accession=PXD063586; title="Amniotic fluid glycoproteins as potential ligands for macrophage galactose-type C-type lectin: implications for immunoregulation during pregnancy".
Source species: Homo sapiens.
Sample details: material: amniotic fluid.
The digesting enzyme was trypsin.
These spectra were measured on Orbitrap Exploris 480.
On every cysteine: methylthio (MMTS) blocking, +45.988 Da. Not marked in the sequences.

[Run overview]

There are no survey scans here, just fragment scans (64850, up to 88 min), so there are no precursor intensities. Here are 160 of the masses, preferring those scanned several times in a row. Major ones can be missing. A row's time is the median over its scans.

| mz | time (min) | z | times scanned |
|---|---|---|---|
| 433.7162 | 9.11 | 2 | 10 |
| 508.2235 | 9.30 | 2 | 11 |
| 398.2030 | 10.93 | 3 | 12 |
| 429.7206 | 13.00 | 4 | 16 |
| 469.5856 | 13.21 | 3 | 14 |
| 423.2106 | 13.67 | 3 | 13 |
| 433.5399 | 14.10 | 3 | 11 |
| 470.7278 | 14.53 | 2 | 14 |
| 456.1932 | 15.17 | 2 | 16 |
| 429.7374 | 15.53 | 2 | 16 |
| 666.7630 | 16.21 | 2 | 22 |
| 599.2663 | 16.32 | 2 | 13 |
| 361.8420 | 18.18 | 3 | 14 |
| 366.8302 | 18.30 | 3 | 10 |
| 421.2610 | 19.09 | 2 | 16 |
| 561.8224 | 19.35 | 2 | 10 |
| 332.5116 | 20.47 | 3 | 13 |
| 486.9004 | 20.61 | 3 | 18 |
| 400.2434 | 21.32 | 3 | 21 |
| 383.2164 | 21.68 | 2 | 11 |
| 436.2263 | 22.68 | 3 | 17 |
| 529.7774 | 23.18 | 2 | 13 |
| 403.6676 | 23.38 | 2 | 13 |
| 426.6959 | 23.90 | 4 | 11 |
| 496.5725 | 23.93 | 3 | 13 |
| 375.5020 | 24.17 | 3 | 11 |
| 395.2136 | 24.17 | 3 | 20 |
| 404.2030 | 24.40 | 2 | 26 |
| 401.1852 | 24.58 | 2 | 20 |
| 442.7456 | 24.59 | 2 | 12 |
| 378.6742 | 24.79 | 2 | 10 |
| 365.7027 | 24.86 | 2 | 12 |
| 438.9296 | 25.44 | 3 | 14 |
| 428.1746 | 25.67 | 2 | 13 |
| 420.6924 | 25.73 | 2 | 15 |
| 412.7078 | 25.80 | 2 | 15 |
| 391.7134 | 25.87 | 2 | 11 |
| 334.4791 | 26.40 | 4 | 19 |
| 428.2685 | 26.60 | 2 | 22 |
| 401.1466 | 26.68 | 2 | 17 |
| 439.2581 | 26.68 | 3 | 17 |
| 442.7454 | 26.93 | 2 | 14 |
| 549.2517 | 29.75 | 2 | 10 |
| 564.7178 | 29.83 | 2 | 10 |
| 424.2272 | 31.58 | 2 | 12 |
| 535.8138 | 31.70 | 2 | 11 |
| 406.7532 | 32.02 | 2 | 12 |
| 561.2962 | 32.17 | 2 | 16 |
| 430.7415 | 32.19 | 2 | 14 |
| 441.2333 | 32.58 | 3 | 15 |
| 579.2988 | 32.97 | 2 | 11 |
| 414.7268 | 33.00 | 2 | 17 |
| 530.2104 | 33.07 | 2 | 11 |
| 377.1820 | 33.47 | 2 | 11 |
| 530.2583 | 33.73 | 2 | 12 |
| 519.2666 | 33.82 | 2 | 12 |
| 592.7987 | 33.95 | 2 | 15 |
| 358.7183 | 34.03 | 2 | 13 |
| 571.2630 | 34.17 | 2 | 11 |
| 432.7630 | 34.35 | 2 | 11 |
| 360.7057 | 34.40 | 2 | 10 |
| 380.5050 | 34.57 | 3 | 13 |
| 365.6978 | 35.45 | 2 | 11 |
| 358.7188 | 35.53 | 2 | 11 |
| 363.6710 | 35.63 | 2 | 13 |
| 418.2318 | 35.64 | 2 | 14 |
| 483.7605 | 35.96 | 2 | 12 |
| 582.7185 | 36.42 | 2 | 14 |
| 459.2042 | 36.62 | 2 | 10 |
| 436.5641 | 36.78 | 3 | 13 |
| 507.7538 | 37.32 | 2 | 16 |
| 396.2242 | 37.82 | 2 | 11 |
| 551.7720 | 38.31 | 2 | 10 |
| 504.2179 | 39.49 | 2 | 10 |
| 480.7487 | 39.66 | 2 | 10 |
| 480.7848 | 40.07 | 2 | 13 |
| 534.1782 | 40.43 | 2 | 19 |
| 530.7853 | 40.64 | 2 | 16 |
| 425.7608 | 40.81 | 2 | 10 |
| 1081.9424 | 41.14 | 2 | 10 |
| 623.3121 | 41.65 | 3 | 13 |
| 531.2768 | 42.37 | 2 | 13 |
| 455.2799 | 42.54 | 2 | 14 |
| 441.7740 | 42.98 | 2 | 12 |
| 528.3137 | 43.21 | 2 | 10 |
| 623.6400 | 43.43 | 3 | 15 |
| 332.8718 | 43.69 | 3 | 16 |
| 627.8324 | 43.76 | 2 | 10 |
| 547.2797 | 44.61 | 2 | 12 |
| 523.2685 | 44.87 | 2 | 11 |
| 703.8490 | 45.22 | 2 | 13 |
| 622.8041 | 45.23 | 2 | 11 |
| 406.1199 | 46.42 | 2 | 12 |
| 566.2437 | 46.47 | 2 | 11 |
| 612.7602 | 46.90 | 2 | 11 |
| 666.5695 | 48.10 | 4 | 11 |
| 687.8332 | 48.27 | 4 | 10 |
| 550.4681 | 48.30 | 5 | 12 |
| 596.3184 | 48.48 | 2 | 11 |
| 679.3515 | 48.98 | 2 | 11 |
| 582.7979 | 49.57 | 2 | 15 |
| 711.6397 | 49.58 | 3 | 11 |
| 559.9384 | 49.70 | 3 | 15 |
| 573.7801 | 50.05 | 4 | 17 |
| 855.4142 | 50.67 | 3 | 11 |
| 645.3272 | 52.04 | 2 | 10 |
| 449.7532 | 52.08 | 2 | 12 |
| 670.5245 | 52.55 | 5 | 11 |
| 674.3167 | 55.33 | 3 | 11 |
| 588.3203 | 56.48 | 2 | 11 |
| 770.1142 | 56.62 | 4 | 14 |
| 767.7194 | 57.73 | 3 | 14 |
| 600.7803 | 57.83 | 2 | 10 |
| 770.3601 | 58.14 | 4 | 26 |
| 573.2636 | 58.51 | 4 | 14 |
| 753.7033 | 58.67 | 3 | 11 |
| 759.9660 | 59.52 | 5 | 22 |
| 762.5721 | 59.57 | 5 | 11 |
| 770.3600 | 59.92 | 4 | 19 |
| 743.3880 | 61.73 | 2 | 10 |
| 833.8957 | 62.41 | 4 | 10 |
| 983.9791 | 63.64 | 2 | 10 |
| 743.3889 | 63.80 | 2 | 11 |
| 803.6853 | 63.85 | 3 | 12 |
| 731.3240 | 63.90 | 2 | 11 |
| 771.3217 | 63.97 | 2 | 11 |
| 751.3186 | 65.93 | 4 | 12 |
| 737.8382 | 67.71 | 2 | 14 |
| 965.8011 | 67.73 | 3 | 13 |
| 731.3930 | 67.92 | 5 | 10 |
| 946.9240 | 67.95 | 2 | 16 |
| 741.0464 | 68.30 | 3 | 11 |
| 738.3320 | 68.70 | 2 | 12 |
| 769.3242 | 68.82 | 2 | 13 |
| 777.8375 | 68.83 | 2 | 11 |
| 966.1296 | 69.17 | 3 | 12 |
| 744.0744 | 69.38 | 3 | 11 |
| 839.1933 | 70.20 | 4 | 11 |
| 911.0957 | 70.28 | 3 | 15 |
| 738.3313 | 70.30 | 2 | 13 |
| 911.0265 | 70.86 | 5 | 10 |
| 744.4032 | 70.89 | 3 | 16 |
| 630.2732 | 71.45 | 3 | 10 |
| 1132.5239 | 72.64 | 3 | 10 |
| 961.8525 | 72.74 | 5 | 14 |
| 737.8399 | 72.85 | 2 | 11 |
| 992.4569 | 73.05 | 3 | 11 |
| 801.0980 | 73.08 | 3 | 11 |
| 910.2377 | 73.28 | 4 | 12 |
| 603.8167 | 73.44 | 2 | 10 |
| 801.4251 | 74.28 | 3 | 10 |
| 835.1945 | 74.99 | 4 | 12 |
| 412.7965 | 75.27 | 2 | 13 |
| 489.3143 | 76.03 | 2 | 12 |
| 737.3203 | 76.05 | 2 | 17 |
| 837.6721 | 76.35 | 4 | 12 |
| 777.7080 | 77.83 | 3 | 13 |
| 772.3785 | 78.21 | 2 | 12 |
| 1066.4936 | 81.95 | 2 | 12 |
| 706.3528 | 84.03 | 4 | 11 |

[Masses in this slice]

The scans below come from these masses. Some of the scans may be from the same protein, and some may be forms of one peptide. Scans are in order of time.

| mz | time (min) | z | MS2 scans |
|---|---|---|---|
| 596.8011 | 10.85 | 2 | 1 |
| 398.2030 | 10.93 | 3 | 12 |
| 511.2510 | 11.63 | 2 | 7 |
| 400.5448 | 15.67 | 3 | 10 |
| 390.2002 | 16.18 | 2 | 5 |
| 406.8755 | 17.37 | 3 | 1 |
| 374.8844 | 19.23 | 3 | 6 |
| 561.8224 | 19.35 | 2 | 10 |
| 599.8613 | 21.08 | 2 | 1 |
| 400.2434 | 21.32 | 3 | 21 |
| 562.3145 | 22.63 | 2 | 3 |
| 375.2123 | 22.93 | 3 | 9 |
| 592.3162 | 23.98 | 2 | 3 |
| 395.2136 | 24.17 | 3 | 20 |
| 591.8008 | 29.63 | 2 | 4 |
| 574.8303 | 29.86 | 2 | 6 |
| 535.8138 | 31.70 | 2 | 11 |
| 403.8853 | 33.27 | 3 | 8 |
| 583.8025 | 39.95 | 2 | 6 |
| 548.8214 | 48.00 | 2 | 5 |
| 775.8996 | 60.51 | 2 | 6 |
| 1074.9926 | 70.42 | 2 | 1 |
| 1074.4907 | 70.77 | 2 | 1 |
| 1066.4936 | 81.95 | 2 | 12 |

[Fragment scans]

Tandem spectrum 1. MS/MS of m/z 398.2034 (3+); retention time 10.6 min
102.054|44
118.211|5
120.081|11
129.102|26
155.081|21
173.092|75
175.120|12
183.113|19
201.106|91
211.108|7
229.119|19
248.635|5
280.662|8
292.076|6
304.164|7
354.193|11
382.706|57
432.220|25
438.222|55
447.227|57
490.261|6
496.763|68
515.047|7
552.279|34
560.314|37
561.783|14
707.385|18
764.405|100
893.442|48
Explained peaks: immonium E (102.054), immonium F (120.081), a2 (173.092), y1 (175.120), int EV-H2O (211.108), int EV (229.119), y4^2 (280.662), y2 (304.164), y5^2 (354.193), y6^2 (382.706), y3 (432.220), y7-H2O^2 (438.222), y7^2 (447.227), y8^2 (496.763), y9-H2O^2 (552.279), y4 (560.314), y5 (707.385), y6 (764.405), y7 (893.442)
Best match: AEVEGFKQER (prob. 0.99)
Source protein: C-type lectin domain family 10 member A (CLEC10A, Q8IUN9)

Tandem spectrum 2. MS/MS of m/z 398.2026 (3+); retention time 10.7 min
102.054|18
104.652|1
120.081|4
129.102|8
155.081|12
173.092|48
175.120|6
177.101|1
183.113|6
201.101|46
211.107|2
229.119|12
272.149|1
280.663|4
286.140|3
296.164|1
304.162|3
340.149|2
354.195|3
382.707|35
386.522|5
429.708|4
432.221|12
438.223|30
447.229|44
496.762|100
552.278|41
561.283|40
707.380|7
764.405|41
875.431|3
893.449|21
Same precursor as scan 1 and at about the same time. Recurring here: that scan's y4^2, y5, y5^2, y6, y6^2, y7, y7^2 and y8^2.
Explained peaks: immonium E (102.054), immonium F (120.081), a2 (173.092), y1 (175.120), int EV-H2O (211.107), int EV (229.119), y4-NH3^2 (272.149), y4^2 (280.663), int VEG (286.140), y2 (304.162), y5^2 (354.195), y6^2 (382.707), y3 (432.221), y7-H2O^2 (438.223), y7^2 (447.229), y8^2 (496.762), y9-H2O^2 (552.278), y9^2 (561.283), y5 (707.380), y6 (764.405), y7-H2O (875.431), y7 (893.449)
Best match: AEVEGFKQER (prob. 0.99)
Source protein: C-type lectin domain family 10 member A (CLEC10A, Q8IUN9)

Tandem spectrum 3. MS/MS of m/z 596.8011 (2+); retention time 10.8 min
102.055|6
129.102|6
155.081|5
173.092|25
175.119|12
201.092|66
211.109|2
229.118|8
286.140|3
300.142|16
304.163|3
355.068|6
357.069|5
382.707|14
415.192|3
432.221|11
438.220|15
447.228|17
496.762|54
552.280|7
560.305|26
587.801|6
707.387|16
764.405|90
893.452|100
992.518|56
Same neutral mass as scan 1, at another charge and at about the same time. The peaks in common include scan 1's y2, y3, y5, y6, y6^2, y7, y7^2 and y8^2.
Explained peaks: immonium E (102.055), a2 (173.092), y1 (175.119), int EV-H2O (211.109), int EV (229.118), int VEG (286.140), y2 (304.163), y6^2 (382.707), y3-NH3 (415.192), y3 (432.221), y7-H2O^2 (438.220), y7^2 (447.228), y8^2 (496.762), y9-H2O^2 (552.280), prec-H2O^2 (587.801), y5 (707.387), y6 (764.405), y7 (893.452), y8 (992.518)
Best match: AEVEGFKQER (prob. 0.99)
Source protein: C-type lectin domain family 10 member A (CLEC10A, Q8IUN9)

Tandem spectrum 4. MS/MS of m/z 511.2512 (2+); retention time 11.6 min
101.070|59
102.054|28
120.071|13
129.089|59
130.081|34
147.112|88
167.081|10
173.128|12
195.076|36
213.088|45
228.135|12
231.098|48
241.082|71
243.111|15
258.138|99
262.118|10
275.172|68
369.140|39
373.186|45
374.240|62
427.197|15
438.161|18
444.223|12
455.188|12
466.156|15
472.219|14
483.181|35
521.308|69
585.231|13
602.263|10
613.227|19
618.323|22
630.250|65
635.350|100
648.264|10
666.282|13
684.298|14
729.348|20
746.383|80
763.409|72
Explained peaks: immonium Q (101.070), a1 (102.054), y1 (147.112), int VQ (228.135), a2 (231.098), b2-H2O (241.082), int NF (262.118), y2 (275.172), b3-H2O (369.140), y3 (374.240), b4-H2O (483.181), y4 (521.308), y5-NH3 (618.323), b5-H2O (630.250), y5 (635.350), b5 (648.264), y6-NH3 (746.383), y6 (763.409)
Best match: EEQNFVQK (prob. 0.99)
Source protein: C-type lectin domain family 10 member A (CLEC10A, Q8IUN9)

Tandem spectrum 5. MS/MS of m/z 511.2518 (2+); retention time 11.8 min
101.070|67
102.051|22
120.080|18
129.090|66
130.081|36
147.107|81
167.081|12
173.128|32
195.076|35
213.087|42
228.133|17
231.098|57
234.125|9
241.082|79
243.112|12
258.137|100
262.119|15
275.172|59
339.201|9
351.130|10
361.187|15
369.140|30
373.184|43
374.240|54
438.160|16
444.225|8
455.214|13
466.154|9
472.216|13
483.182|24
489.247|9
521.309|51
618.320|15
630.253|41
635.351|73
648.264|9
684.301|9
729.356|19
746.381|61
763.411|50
The same precursor as scan 4 and at about the same time. The peaks in common include that scan's b5, y2, y3, y4, y5 and y6.
Explained peaks: immonium Q (101.070), immonium F (120.080), int VQ (228.133), a2 (231.098), int NF-CO (234.125), b2-H2O (241.082), int NF (262.119), y2 (275.172), int NFV (361.187), b3-H2O (369.140), y3 (374.240), b4-H2O (483.182), int QNFV (489.247), y4 (521.309), y5-NH3 (618.320), b5-H2O (630.253), y5 (635.351), b5 (648.264), y6-NH3 (746.381), y6 (763.411)
Best match: EEQNFVQK (prob. 0.99)
Source protein: C-type lectin domain family 10 member A (CLEC10A, Q8IUN9)

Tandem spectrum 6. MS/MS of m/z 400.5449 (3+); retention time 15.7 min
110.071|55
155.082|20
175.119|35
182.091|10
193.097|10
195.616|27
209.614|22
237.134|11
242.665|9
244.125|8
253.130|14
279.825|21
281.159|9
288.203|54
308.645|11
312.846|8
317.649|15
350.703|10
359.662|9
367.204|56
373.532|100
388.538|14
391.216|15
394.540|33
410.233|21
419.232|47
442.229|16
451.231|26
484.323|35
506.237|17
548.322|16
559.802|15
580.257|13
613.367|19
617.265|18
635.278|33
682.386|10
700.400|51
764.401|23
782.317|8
Explained peaks: immonium H (110.071), y1 (175.119), b2-H2O (182.091), b4-H2O^2 (209.614), int VH (237.134), b5-H2O^2 (253.130), b3-H2O (281.159), y2 (288.203), b6-H2O^2 (317.649), prec-H2O^3 (394.540), y7-CH4SO^2 (419.232), y7-H2O^2 (442.229), y7^2 (451.231), y4-CH4SO (484.323), b5-NH3 (506.237), y4 (548.322), y5-CH4SO (613.367), b6-NH3 (635.278), y6-CH4SO (700.400), y6 (764.401), b7-NH3 (782.317)
Best match: QAVHSEM[Oxidation]LLR (prob. 0.99)
Source protein: a variant or close relative of C-type lectin domain family 10 member A (CLEC10A, Q8IUN9)

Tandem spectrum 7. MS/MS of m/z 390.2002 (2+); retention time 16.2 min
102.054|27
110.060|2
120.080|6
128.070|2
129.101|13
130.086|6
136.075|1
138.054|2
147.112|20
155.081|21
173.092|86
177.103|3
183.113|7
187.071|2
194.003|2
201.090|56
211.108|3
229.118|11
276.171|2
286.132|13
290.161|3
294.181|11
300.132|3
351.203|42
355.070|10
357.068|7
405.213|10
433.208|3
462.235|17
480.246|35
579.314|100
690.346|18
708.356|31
Relative to scan 2, the neutral mass is about 413.20 Da lighter. Shifted by that mass, divided by the ion's charge: scan 2's y5 to 294.181 (y2 here), y6 to 351.203 (y3 here), y7 to 480.246 (y4 here), y8^2 to 290.161 (y5^2 here).
Explained peaks: immonium E (102.054), immonium F (120.080), y1-H2O (129.101), y1-NH3 (130.086), y1 (147.112), a2 (173.092), int EG (187.071), b2 (201.090), int EV-H2O (211.108), int EV (229.118), y2-H2O (276.171), y5^2 (290.161), y2 (294.181), y3 (351.203), int VEGF (433.208), y4-H2O (462.235), y4 (480.246), y5 (579.314), y6-H2O (690.346), y6 (708.356)
Best match: AEVEGFK (prob. 0.99)
Source protein: C-type lectin domain family 10 member A (CLEC10A, Q8IUN9)

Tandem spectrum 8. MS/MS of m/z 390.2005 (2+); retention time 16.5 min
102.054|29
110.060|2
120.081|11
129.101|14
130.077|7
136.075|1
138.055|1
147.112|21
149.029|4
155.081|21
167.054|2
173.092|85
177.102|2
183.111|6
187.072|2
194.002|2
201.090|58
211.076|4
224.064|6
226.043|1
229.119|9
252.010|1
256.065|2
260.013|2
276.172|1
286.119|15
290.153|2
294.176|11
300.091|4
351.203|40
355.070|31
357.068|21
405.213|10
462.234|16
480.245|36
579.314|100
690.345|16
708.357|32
The same precursor as scan 7 and at about the same time. Recurring here: that scan's b2, y1, y3, y4, y5 and y6.
Explained peaks: immonium E (102.054), immonium F (120.081), y1-H2O (129.101), y1 (147.112), a2 (173.092), int EG (187.072), b2 (201.090), int EV (229.119), y2-H2O (276.172), y3 (351.203), y4-H2O (462.234), y4 (480.245), y5 (579.314), y6-H2O (690.345), y6 (708.357)
Best match: AEVEGFK (prob. 0.99)
Source protein: C-type lectin domain family 10 member A (CLEC10A, Q8IUN9)

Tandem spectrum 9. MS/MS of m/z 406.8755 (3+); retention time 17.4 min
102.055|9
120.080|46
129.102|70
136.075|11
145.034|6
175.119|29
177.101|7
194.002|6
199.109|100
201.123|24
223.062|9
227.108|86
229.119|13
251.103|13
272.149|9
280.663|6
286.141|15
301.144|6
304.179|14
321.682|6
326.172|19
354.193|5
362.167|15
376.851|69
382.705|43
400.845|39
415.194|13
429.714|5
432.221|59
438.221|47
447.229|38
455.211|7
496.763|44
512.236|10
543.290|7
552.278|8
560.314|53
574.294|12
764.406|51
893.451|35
Compared with scan 1, this peptide measures about 26.02 Da heavier. Recurring here: scan 1's y4, y4^2, y5^2, y6, y6^2, y7, y7^2 and y8^2.
Explained peaks: immonium E (102.055), immonium F (120.080), y1 (175.119), a2 (199.109), int EV-CO (201.123), int EV (229.119), y4-NH3^2 (272.149), y4^2 (280.663), int VEG (286.141), b3 (326.172), y5^2 (354.193), y6^2 (382.705), y3-NH3 (415.194), y3 (432.221), y7-H2O^2 (438.221), y7^2 (447.229), b4 (455.211), y8^2 (496.763), b5 (512.236), y4-NH3 (543.290), y9-H2O^2 (552.278), y4 (560.314), y6 (764.406), y7 (893.451)
Best match: [Delta:H(2)C(2)]-AEVEGFKQER (prob. 0.80)
Source protein: C-type lectin domain family 10 member A (CLEC10A, Q8IUN9), if the peptide is right

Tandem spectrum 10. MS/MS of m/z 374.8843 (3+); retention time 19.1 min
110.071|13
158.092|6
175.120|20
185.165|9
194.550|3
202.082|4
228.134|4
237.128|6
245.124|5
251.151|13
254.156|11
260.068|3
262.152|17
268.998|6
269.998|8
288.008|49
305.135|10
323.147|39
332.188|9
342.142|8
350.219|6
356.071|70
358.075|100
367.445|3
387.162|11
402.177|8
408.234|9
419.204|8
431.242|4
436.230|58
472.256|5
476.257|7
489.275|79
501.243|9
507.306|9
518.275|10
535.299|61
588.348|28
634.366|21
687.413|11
Explained peaks: immonium H (110.071), a2 (158.092), y1 (175.120), int NS (202.082), int IN (228.134), y2-NH3 (245.124), int HL (251.151), y2 (262.152), b3-H2O (305.135), b3 (323.147), int HLV (350.219), a4 (408.234), b4-NH3 (419.204), b4 (436.230), y4-NH3 (472.256), y4 (489.275), a5 (507.306), b5-NH3 (518.275), b5 (535.299), y5 (588.348), b6 (634.366), y6 (687.413)
Best match: NAHLVVINSR (prob. 0.99)
Source protein: C-type lectin domain family 10 member A (CLEC10A, Q8IUN9)

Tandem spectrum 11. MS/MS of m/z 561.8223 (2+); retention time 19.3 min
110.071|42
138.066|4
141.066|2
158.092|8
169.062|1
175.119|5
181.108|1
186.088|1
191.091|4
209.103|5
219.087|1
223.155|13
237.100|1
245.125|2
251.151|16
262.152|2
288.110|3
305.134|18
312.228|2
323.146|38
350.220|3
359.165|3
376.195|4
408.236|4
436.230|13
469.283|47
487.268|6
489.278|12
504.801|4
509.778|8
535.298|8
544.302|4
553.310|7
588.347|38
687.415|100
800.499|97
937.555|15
The same neutral mass as scan 10, at another charge and at about the same time. The peaks in common include that scan's b3, b4, b5, y1, y2, y4, y5 and y6.
Explained peaks: immonium H (110.071), a2 (158.092), b2-NH3 (169.062), y1 (175.119), int AH-CO (181.108), b2 (186.088), int AH (209.103), int HL-CO (223.155), y2-NH3 (245.125), int HL (251.151), y2 (262.152), b3-H2O (305.134), int LVV (312.228), b3 (323.146), int HLV (350.220), y3-NH3 (359.165), y3 (376.195), a4 (408.236), b4 (436.230), y8^2 (469.283), y4 (489.278), y9^2 (504.801), b5 (535.298), prec-NH3^2 (553.310), y5 (588.347), y6 (687.415), y7 (800.499), y8 (937.555)
Best match: NAHLVVINSR (prob. 0.99)
Source protein: C-type lectin domain family 10 member A (CLEC10A, Q8IUN9)

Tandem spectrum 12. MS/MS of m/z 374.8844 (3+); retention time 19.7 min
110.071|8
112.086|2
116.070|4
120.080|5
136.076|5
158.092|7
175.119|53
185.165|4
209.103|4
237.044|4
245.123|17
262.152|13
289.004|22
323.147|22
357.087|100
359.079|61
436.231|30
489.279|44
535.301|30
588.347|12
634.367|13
The same precursor as scan 10. Shared peaks include scan 10's b3, b4, b5, b6, y1, y2, y4 and y5.
Explained peaks: immonium H (110.071), immonium R-NH3 (112.086), a2 (158.092), y1 (175.119), int AH (209.103), y2-NH3 (245.123), y2 (262.152), b3 (323.147), b4 (436.231), y4 (489.279), b5 (535.301), y5 (588.347), b6 (634.367)
Best match: NAHLVVINSR (prob. 0.99)
Source protein: C-type lectin domain family 10 member A (CLEC10A, Q8IUN9)

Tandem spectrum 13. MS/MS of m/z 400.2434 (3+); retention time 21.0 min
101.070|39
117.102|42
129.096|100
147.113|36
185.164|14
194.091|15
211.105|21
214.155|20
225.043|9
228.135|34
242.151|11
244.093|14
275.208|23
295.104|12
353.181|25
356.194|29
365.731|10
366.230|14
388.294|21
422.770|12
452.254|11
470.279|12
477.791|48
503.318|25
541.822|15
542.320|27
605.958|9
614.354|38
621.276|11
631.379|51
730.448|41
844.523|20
Explained peaks: immonium Q (101.070), y1 (147.113), b2-NH3 (211.105), int QL-CO (214.155), b2 (228.135), int QL (242.151), int QD (244.093), y2 (275.208), b3 (356.194), y6^2 (365.731), y3 (388.294), b4-NH3 (452.254), y8-NH3^2 (477.791), y4 (503.318), y9-NH3^2 (541.822), y5-NH3 (614.354), y5 (631.379), y6 (730.448)
Best match: VQQLVQDLKK (prob. 0.99)
Source protein: C-type lectin domain family 10 member A (CLEC10A, Q8IUN9)

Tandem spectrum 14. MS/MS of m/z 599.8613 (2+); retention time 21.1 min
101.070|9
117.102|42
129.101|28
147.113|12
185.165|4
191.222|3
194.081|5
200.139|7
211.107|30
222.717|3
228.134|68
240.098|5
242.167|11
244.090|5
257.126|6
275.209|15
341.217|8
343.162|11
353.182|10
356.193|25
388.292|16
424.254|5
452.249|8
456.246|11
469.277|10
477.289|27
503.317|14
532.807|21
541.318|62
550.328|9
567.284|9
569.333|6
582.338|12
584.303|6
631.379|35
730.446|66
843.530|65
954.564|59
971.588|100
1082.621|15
Same neutral mass as scan 13, at another charge and at about the same time. Recurring here: scan 13's b2, b3, y1, y2, y3, y4, y5 and y6.
Explained peaks: immonium Q (101.070), y1-H2O (129.101), y1 (147.113), a2 (200.139), b2-NH3 (211.107), b2 (228.134), int QQ (257.126), y2 (275.209), int QLV (341.217), int VQD (343.162), b3 (356.193), y3 (388.292), b4-NH3 (452.249), int LVQD (456.246), b4 (469.277), y8-H2O^2 (477.289), y4 (503.317), y9-H2O^2 (541.318), y9^2 (550.328), y5 (631.379), y6 (730.446), y7 (843.530), y8-NH3 (954.564), y8 (971.588), y9-NH3 (1082.621)
Best match: VQQLVQDLKK (prob. 0.99)
Source protein: C-type lectin domain family 10 member A (CLEC10A, Q8IUN9)

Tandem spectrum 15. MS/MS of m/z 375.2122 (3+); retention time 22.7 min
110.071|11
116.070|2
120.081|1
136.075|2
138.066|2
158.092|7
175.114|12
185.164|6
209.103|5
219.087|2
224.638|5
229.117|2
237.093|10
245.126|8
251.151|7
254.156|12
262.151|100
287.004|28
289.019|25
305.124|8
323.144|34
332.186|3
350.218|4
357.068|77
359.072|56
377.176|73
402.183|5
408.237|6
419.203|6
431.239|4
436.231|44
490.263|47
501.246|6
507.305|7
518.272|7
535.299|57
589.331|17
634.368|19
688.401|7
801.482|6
Relative to scan 12, this peptide measures about 0.98 Da heavier. Shared peaks include that scan's b3, b4, b5, b6 and y2. Moved by the same mass: that scan's y4 to 490.263, y5 to 589.331.
Explained peaks: immonium H (110.071), a2 (158.092), int AH (209.103), int IN[Deamidated] (229.117), y2-NH3 (245.126), int HL (251.151), y2 (262.151), b3 (323.144), int HLV (350.218), y3 (377.176), a4 (408.237), b4-NH3 (419.203), b4 (436.231), y4 (490.263), a5 (507.305), b5-NH3 (518.272), b5 (535.299), y5 (589.331), b6 (634.368), y6 (688.401), y7 (801.482)
Best match: NAHLVVIN[Deamidated]SR (prob. 0.99)
Source protein: C-type lectin domain family 10 member A (CLEC10A, Q8IUN9)

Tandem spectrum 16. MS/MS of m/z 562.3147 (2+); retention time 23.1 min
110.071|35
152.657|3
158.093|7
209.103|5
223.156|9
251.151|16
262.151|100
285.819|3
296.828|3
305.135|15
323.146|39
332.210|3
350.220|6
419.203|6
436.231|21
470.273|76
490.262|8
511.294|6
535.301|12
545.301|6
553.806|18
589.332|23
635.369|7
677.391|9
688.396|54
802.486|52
Same neutral mass as scan 15, in a different charge state and at about the same time. Shared peaks include that scan's b3, b4, b5, y2, y4, y5 and y6.
Explained peaks: immonium H (110.071), a2 (158.093), int AH (209.103), int HL-CO (223.156), int HL (251.151), y2 (262.151), b3-H2O (305.135), b3 (323.146), int HLV (350.220), b4-NH3 (419.203), b4 (436.231), y4 (490.262), b5 (535.301), prec-NH3^2 (553.806), y5 (589.332), y6 (688.396)
Best match: NAHLVVIN[Deamidated]SR (prob. 0.99)
Source protein: C-type lectin domain family 10 member A (CLEC10A, Q8IUN9)

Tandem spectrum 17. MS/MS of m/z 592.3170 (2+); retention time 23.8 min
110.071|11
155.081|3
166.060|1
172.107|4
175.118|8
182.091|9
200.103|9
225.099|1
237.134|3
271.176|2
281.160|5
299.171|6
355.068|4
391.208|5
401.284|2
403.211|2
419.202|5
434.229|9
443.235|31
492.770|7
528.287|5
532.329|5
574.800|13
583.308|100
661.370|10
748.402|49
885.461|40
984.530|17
Relative to scan 6, this peptide measures about 15.99 Da lighter. Recurring here: scan 6's y1. Shifted by that mass, divided by the ion's charge: that scan's y4 to 532.329, y6 to 748.402, y7^2 to 443.235.
Explained peaks: immonium H (110.071), a2 (172.107), y1 (175.118), b2-H2O (182.091), b2 (200.103), int HS (225.099), int VH (237.134), a3 (271.176), b3-H2O (281.160), b3 (299.171), y3 (401.284), b4-NH3 (419.202), y7-H2O^2 (434.229), y7^2 (443.235), y8^2 (492.770), y9^2 (528.287), y4 (532.329), prec-H2O^2 (583.308), y5 (661.370), y6 (748.402), y7 (885.461), y8 (984.530)
Best match: QAVHSEMLLR (prob. 0.99)
Source protein: a variant or close relative of C-type lectin domain family 10 member A (CLEC10A, Q8IUN9)

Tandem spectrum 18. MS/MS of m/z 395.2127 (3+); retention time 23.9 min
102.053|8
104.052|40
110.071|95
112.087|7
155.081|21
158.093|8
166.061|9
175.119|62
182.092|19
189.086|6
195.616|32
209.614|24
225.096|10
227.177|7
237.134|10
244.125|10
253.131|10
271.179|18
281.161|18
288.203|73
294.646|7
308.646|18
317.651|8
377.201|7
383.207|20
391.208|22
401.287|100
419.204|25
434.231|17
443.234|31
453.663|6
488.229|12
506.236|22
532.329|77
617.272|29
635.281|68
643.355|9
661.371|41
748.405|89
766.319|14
Same neutral mass as scan 17, in a different charge state and at about the same time. The peaks in common include scan 17's y1, y3, y4, y5, y6 and y7^2.
Explained peaks: immonium M (104.052), immonium H (110.071), immonium R-NH3 (112.087), y1-NH3 (158.093), y1 (175.119), b2-H2O (182.092), b4-H2O^2 (209.614), int LL (227.177), int VH (237.134), b5-H2O^2 (253.131), a3 (271.179), b3-H2O (281.161), y2 (288.203), b6-H2O^2 (317.651), y3 (401.287), b4-NH3 (419.204), y7-H2O^2 (434.231), y7^2 (443.234), b5-NH3 (506.236), y4 (532.329), b6-NH3 (635.281), y5-H2O (643.355), y5 (661.371), y6 (748.405), b7-NH3 (766.319)
Best match: QAVHSEMLLR (prob. 0.99)
Source protein: a variant or close relative of C-type lectin domain family 10 member A (CLEC10A, Q8IUN9)

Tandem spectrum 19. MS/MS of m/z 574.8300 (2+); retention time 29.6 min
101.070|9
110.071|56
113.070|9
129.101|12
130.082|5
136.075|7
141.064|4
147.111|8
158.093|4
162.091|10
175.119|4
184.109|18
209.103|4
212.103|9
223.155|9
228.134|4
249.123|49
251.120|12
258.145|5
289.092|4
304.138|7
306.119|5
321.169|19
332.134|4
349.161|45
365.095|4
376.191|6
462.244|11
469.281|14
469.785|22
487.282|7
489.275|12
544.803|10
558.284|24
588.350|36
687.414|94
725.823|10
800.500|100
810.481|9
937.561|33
Compared with scan 12, the neutral mass is about 26.01 Da heavier. Recurring here: scan 12's y1, y4 and y5. Moved by the same mass: scan 12's b3 to 349.161, b4 to 462.244.
Explained peaks: immonium H (110.071), a1 (113.070), b1 (141.064), y1-NH3 (158.093), y1 (175.119), a2 (184.109), int AH (209.103), b2 (212.103), int IN (228.134), a3 (321.169), b3-NH3 (332.134), b3 (349.161), y3 (376.191), b4 (462.244), y8^2 (469.281), y4 (489.275), y5 (588.350), y6 (687.414), y7 (800.500), y8 (937.561)
Best match: [Delta:H(2)C(2)]-NAHLVVINSR (prob. 0.85)
Source protein: C-type lectin domain family 10 member A (CLEC10A, Q8IUN9)

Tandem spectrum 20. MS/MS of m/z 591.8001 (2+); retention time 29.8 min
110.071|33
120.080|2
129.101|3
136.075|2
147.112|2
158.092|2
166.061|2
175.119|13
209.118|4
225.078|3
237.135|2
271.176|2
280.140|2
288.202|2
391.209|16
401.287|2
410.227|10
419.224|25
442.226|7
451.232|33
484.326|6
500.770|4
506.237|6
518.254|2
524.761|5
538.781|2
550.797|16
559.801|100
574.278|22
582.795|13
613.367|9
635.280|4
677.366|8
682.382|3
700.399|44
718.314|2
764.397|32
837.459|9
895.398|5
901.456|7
Relative to scan 6, this peptide measures about 17.03 Da lighter. Shared peaks include that scan's y1, y2, y6 and y7^2.
Explained peaks: immonium H (110.071), y1-NH3 (158.092), y1 (175.119), y2-NH3 (271.176), y2 (288.202), y3 (401.287), y7-H2O^2 (442.226), y7^2 (451.232), y4-CH4SO (484.326), y8^2 (500.770), b5 (506.237), prec-CH4SO^2 (559.801), prec-H2O^2 (582.795), y5-CH4SO (613.367), b6 (635.280), y5 (677.366), y6-CH4SO (700.399), b7-CH4SO (718.314), y6 (764.397), y7-CH4SO (837.459), b8 (895.398), y7 (901.456)
Best match: [Gln->pyro-Glu]-QAVHSEM[Oxidation]LLR (prob. 0.99)
Source protein: a variant or close relative of C-type lectin domain family 10 member A (CLEC10A, Q8IUN9)

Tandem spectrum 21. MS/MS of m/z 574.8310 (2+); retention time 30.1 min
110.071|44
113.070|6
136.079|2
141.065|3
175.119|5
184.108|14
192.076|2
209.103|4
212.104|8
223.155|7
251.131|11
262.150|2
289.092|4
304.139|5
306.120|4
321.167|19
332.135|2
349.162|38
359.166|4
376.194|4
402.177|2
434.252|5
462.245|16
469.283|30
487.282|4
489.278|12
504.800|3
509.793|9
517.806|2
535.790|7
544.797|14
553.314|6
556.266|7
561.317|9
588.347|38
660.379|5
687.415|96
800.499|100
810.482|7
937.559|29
Same precursor as scan 19. Shared peaks include that scan's y1, y3, y4, y5, y6, y7, y8 and y8^2.
Explained peaks: immonium H (110.071), a1 (113.070), b1 (141.065), y1 (175.119), a2 (184.108), int AH (209.103), b2 (212.104), y2 (262.150), a3 (321.167), b3-NH3 (332.135), b3 (349.162), y3-NH3 (359.166), y3 (376.194), a4 (434.252), b4 (462.245), y8^2 (469.283), y4 (489.278), y9^2 (504.800), b5 (561.317), y5 (588.347), b6 (660.379), y6 (687.415), y7 (800.499), y8 (937.559)
Best match: [Delta:H(2)C(2)]-NAHLVVINSR (prob. 0.90)
Source protein: C-type lectin domain family 10 member A (CLEC10A, Q8IUN9)

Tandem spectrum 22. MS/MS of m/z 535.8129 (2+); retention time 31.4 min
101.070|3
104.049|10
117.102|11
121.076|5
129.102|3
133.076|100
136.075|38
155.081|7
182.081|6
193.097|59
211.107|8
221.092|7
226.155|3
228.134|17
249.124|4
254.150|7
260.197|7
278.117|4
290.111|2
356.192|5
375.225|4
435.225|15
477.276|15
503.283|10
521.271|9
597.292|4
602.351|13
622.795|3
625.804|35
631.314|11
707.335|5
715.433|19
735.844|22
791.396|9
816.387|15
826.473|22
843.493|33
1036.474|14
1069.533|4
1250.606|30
Relative to scan 14, this peptide measures about 128.10 Da lighter. Recurring here: that scan's b2 and b3. Shifted by that mass: that scan's y3 to 260.197 (y2 here), y4 to 375.225 (y3 here), y5 to 503.283 (y4 here), y6 to 602.351 (y5 here), y7 to 715.433 (y6 here).
Explained peaks: immonium Q (101.070), y1-H2O (129.102), b2-NH3 (211.107), b2 (228.134), y2 (260.197), b3 (356.192), y3 (375.225), y8-H2O^2 (477.276), y4 (503.283), y5 (602.351), y6 (715.433), y7-NH3 (826.473), y7 (843.493)
Best match: VQQLVQDLK (prob. 0.99)
Source protein: C-type lectin domain family 10 member A (CLEC10A, Q8IUN9)

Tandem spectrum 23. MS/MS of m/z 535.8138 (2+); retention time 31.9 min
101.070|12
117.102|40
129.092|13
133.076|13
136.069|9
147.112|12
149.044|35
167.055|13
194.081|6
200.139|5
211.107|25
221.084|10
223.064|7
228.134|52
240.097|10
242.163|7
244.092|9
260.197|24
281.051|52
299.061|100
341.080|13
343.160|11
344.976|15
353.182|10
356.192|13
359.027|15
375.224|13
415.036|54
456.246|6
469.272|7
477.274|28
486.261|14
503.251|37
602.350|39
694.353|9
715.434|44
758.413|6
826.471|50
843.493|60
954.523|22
The same precursor as scan 22. Recurring here: that scan's b2, b3, y2, y3, y5, y6 and y7.
Explained peaks: immonium Q (101.070), y1 (147.112), a2 (200.139), b2-NH3 (211.107), b2 (228.134), int QD (244.092), y2 (260.197), int VQD (343.160), b3 (356.192), y3 (375.224), int LVQD (456.246), b4 (469.272), y8-H2O^2 (477.274), y5 (602.350), y6 (715.434), y7-NH3 (826.471), y7 (843.493), y8-NH3 (954.523)
Best match: VQQLVQDLK (prob. 0.99)
Source protein: C-type lectin domain family 10 member A (CLEC10A, Q8IUN9)

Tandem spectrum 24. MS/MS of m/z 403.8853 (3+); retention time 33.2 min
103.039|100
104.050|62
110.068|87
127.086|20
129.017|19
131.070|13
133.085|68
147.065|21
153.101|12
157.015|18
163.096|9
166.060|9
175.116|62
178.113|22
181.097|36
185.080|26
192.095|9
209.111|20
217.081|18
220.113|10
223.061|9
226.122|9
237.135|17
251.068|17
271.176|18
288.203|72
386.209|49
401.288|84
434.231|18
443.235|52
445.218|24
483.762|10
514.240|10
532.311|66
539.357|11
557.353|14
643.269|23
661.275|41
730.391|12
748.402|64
Compared with scan 17, this peptide measures about 26.01 Da heavier. Recurring here: that scan's y3, y6 and y7^2. Shifted by that mass: scan 17's b2 to 226.122.
Explained peaks: a1 (127.086), int SE (217.081), b2 (226.122), int VH (237.135), y2-NH3 (271.176), y2 (288.203), y3 (401.288), y7-H2O^2 (434.231), y7^2 (443.235), b4-NH3 (445.218), y8-H2O^2 (483.762), y6-H2O (730.391), y6 (748.402)
Best match: [Delta:H(2)C(2)]-QAVHSEMLLR (prob. 0.80)
Source protein: a variant or close relative of C-type lectin domain family 10 member A (CLEC10A, Q8IUN9), if the peptide is right

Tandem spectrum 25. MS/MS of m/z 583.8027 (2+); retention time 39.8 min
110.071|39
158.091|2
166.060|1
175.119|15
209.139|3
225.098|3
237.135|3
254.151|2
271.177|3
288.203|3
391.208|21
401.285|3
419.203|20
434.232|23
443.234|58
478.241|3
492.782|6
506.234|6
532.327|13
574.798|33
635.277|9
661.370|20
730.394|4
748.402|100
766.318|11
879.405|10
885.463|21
Against scan 20, this peptide measures about 15.99 Da lighter. Shared peaks include that scan's b5, b6, y1, y2 and y3. Shifted by that mass, divided by the ion's charge: that scan's b8 to 879.405, y5 to 661.370, y6 to 748.402, y7 to 885.463, y7^2 to 443.234.
Explained peaks: immonium H (110.071), y1-NH3 (158.091), y1 (175.119), int VH-CO (209.139), int HS (225.098), int VH (237.135), a3 (254.151), y2-NH3 (271.177), y2 (288.203), a4 (391.208), y3 (401.285), b4 (419.203), y7-H2O^2 (434.232), y7^2 (443.234), a5 (478.241), b5 (506.234), y4 (532.327), prec-H2O^2 (574.798), b6 (635.277), y5 (661.370), y6-H2O (730.394), y6 (748.402), b7 (766.318), b8 (879.405), y7 (885.463)
Best match: [Gln->pyro-Glu]-QAVHSEMLLR (prob. 0.99)
Source protein: a variant or close relative of C-type lectin domain family 10 member A (CLEC10A, Q8IUN9)

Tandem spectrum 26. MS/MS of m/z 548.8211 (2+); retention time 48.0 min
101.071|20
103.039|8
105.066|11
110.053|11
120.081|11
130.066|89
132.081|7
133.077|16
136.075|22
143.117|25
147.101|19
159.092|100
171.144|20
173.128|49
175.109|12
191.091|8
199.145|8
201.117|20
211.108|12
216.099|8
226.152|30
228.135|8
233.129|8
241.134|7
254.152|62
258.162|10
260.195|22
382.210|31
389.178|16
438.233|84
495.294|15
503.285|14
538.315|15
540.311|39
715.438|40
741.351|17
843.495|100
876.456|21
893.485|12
Compared with scan 23, the neutral mass is about 26.01 Da heavier. Recurring here: scan 23's y2, y6 and y7. Moved by the same mass: scan 23's b2 to 254.152, b3 to 382.210, b4 to 495.294.
Explained peaks: immonium Q (101.071), b2 (254.152), y2 (260.195), b3 (382.210), b4 (495.294), y4 (503.285), prec-NH3^2 (540.311), y6 (715.438), y7 (843.495)
Best match: [Delta:H(2)C(2)]-VQQLVQDLK (prob. 0.90)
Source protein: C-type lectin domain family 10 member A (CLEC10A, Q8IUN9)

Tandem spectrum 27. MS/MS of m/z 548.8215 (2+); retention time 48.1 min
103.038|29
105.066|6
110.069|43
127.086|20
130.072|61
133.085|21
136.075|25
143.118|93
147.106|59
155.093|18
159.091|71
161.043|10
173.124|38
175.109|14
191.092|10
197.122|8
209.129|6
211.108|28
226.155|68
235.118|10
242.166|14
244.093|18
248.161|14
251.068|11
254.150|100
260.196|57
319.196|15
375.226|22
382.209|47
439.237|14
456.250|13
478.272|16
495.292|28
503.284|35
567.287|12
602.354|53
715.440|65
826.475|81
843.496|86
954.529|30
The same precursor as scan 26 and at about the same time. Recurring here: scan 26's b2, b3, b4, y2, y4, y6 and y7.
Explained peaks: a2 (226.155), int QD (244.093), b2 (254.150), y2 (260.196), y3 (375.226), b3 (382.209), b4-NH3 (478.272), b4 (495.292), y4 (503.284), y5 (602.354), y6 (715.440), y7-NH3 (826.475), y7 (843.496), y8-NH3 (954.529)
Best match: [Delta:H(2)C(2)]-VQQLVQDLK (prob. 0.90)
Source protein: C-type lectin domain family 10 member A (CLEC10A, Q8IUN9)

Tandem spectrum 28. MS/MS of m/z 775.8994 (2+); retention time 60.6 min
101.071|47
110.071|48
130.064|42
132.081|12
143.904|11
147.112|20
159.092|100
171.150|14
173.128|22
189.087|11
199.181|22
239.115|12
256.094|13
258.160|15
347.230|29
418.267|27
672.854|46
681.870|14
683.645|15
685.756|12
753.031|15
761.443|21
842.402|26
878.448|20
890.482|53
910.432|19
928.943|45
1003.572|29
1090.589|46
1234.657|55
Explained peaks: immonium Q (101.071), y1 (147.112), b2 (189.087), y3 (347.230), y4 (418.267), y13-H2O^2 (672.854), y13^2 (681.870), y7 (761.443), y8 (890.482), y9 (1003.572), y10 (1090.589), y12 (1234.657)
Best match: TSQGSSLEETIASLK (prob. 0.99)
Source protein: C-type lectin domain family 10 member A (CLEC10A, Q8IUN9)

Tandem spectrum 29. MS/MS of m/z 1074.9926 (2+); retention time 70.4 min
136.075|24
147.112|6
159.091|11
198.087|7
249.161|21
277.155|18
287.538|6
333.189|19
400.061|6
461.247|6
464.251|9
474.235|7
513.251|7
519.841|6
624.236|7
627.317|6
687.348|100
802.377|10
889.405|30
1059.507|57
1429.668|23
Explained peaks: immonium Y (136.075), y1 (147.112), immonium W (159.091), a2 (249.161), b2 (277.155), y2 (333.189), y4 (461.247), b5-H2O (474.235), y6 (687.348), y7 (802.377), y8 (889.405), y10 (1059.507), y13-CH4SO (1429.668)
Best match: YLGSAYTWM[Oxidation]GLSDPEGAWK selected as M+1 (prob. 0.65) or YLGSAYTW[Oxidation]MGLSDPEGAWK selected as M+1 (prob. 0.20)
Source protein: C-type lectin domain family 10 member A (CLEC10A, Q8IUN9)

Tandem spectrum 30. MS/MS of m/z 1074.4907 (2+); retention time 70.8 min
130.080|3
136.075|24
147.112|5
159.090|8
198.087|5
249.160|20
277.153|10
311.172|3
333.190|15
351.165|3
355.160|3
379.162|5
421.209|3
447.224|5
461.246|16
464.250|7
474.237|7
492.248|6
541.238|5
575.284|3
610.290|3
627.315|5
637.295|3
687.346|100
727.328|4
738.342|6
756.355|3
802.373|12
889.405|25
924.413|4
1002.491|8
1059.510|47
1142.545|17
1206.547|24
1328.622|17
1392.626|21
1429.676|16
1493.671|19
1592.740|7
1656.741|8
Explained peaks: immonium Y (136.075), y1 (147.112), immonium W (159.090), a2 (249.160), b2 (277.153), y2 (333.190), int PEGA (355.160), int GSAY (379.162), b4 (421.209), y4 (461.246), a5 (464.250), b5-H2O (474.237), b5 (492.248), int PEGAW (541.238), b6-H2O (637.295), y6 (687.346), b7-H2O (738.342), b7 (756.355), y7 (802.373), y8 (889.405), y9 (1002.491), y10 (1059.510), y11-CH4SO (1142.545), y11 (1206.547), y12-CH4SO (1328.622), y12 (1392.626), y13-CH4SO (1429.676), y13 (1493.671), y14-CH4SO (1592.740), y14 (1656.741)
Best match: YLGSAYTWM[Oxidation]GLSDPEGAWK (prob. 0.99)
Source protein: C-type lectin domain family 10 member A (CLEC10A, Q8IUN9)

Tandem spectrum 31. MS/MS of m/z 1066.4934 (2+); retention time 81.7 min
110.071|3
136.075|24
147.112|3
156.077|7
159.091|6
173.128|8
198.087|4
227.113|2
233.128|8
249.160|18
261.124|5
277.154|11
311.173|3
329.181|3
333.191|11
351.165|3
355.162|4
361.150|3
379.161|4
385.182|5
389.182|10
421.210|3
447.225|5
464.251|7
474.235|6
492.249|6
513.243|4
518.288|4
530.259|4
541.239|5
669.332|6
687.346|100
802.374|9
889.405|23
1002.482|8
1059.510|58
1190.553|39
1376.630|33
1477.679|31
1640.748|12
Against scan 30, the neutral mass is about 15.99 Da lighter. Shared peaks include that scan's b5, y1, y2, y6, y7, y8, y9 and y10. Shifted by that mass: scan 30's y11 to 1190.553, y12 to 1376.630, y13 to 1477.679, y14 to 1640.748.
Explained peaks: immonium Y (136.075), y1 (147.112), immonium W (159.091), a2 (249.160), b2 (277.154), int LGSA (329.181), y2 (333.191), int PEGA (355.162), int GSAY (379.161), b4 (421.210), a5 (464.251), b5-H2O (474.235), b5 (492.249), y10^2 (530.259), int PEGAW (541.239), y6-H2O (669.332), y6 (687.346), y7 (802.374), y8 (889.405), y9 (1002.482), y10 (1059.510), y11 (1190.553), y12 (1376.630), y13 (1477.679), y14 (1640.748)
Best match: YLGSAYTWMGLSDPEGAWK (prob. 0.99)
Source protein: C-type lectin domain family 10 member A (CLEC10A, Q8IUN9)

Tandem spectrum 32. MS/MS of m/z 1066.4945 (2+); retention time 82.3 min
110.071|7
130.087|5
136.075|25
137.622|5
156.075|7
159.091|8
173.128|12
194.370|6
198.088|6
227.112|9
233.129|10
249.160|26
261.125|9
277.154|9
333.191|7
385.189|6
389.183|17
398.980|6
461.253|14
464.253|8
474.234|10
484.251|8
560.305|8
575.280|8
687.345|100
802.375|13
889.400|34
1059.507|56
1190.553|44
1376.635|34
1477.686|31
The same precursor as scan 31. Recurring here: scan 31's y2, y6, y7, y8, y10, y11, y12 and y13.
Explained peaks: y1-NH3 (130.087), immonium Y (136.075), immonium W (159.091), a2 (249.160), b2 (277.154), y2 (333.191), int MGLS (389.183), y4 (461.253), b5-H2O (474.234), y6 (687.345), y7 (802.375), y8 (889.400), y10 (1059.507), y11 (1190.553), y12 (1376.635), y13 (1477.686)
Best match: YLGSAYTWMGLSDPEGAWK (prob. 0.99)
Source protein: C-type lectin domain family 10 member A (CLEC10A, Q8IUN9)

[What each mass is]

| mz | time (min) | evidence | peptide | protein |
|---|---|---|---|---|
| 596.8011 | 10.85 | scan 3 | AEVEGFKQER | CLEC10A |
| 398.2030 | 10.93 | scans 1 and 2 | AEVEGFKQER | CLEC10A |
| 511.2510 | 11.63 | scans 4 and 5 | EEQNFVQK | CLEC10A |
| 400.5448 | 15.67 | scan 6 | QAVHSEM[Oxidation]LLR | a variant or close relative of CLEC10A |
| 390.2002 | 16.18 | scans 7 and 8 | AEVEGFK | CLEC10A |
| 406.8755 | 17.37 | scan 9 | [Delta:H(2)C(2)]-AEVEGFKQER (uncertain) | CLEC10A, if the peptide is right |
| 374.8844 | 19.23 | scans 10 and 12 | NAHLVVINSR | CLEC10A |
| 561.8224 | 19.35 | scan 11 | NAHLVVINSR | CLEC10A |
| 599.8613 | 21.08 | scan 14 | VQQLVQDLKK | CLEC10A |
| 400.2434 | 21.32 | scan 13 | VQQLVQDLKK | CLEC10A |
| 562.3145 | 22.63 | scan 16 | NAHLVVIN[Deamidated]SR | CLEC10A |
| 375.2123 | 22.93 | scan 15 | NAHLVVIN[Deamidated]SR | CLEC10A |
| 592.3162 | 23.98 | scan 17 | QAVHSEMLLR | a variant or close relative of CLEC10A |
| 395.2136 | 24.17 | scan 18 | QAVHSEMLLR | a variant or close relative of CLEC10A |
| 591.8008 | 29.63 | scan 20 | [Gln->pyro-Glu]-QAVHSEM[Oxidation]LLR | a variant or close relative of CLEC10A |
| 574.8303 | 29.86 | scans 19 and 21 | [Delta:H(2)C(2)]-NAHLVVINSR | CLEC10A |
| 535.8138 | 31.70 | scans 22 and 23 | VQQLVQDLK | CLEC10A |
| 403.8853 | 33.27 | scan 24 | [Delta:H(2)C(2)]-QAVHSEMLLR (uncertain) | a variant or close relative of CLEC10A, if the peptide is right |
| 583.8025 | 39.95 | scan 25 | [Gln->pyro-Glu]-QAVHSEMLLR | a variant or close relative of CLEC10A |
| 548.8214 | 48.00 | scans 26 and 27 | [Delta:H(2)C(2)]-VQQLVQDLK | CLEC10A |
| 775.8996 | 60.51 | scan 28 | TSQGSSLEETIASLK | CLEC10A |
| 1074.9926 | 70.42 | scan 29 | YLGSAYTWM[Oxidation]GLSDPEGAWK selected as M+1 (site uncertain) | CLEC10A |
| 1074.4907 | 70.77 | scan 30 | YLGSAYTWM[Oxidation]GLSDPEGAWK | CLEC10A |
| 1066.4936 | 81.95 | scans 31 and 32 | YLGSAYTWMGLSDPEGAWK | CLEC10A |

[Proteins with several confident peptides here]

- Scans 1, 2, 3, 4, 5, 6, 7, 8, 10, 11, 12, 13, 14, 15, 16, 17, 18, 19, 20, 21, 22, 23, 25, 26, 27, 28, 29, 30, 31 and 32: 9 peptides of C-type lectin domain family 10 member A (CLEC10A, Q8IUN9) or of its close relatives. Scans 9 and 24 may belong here too.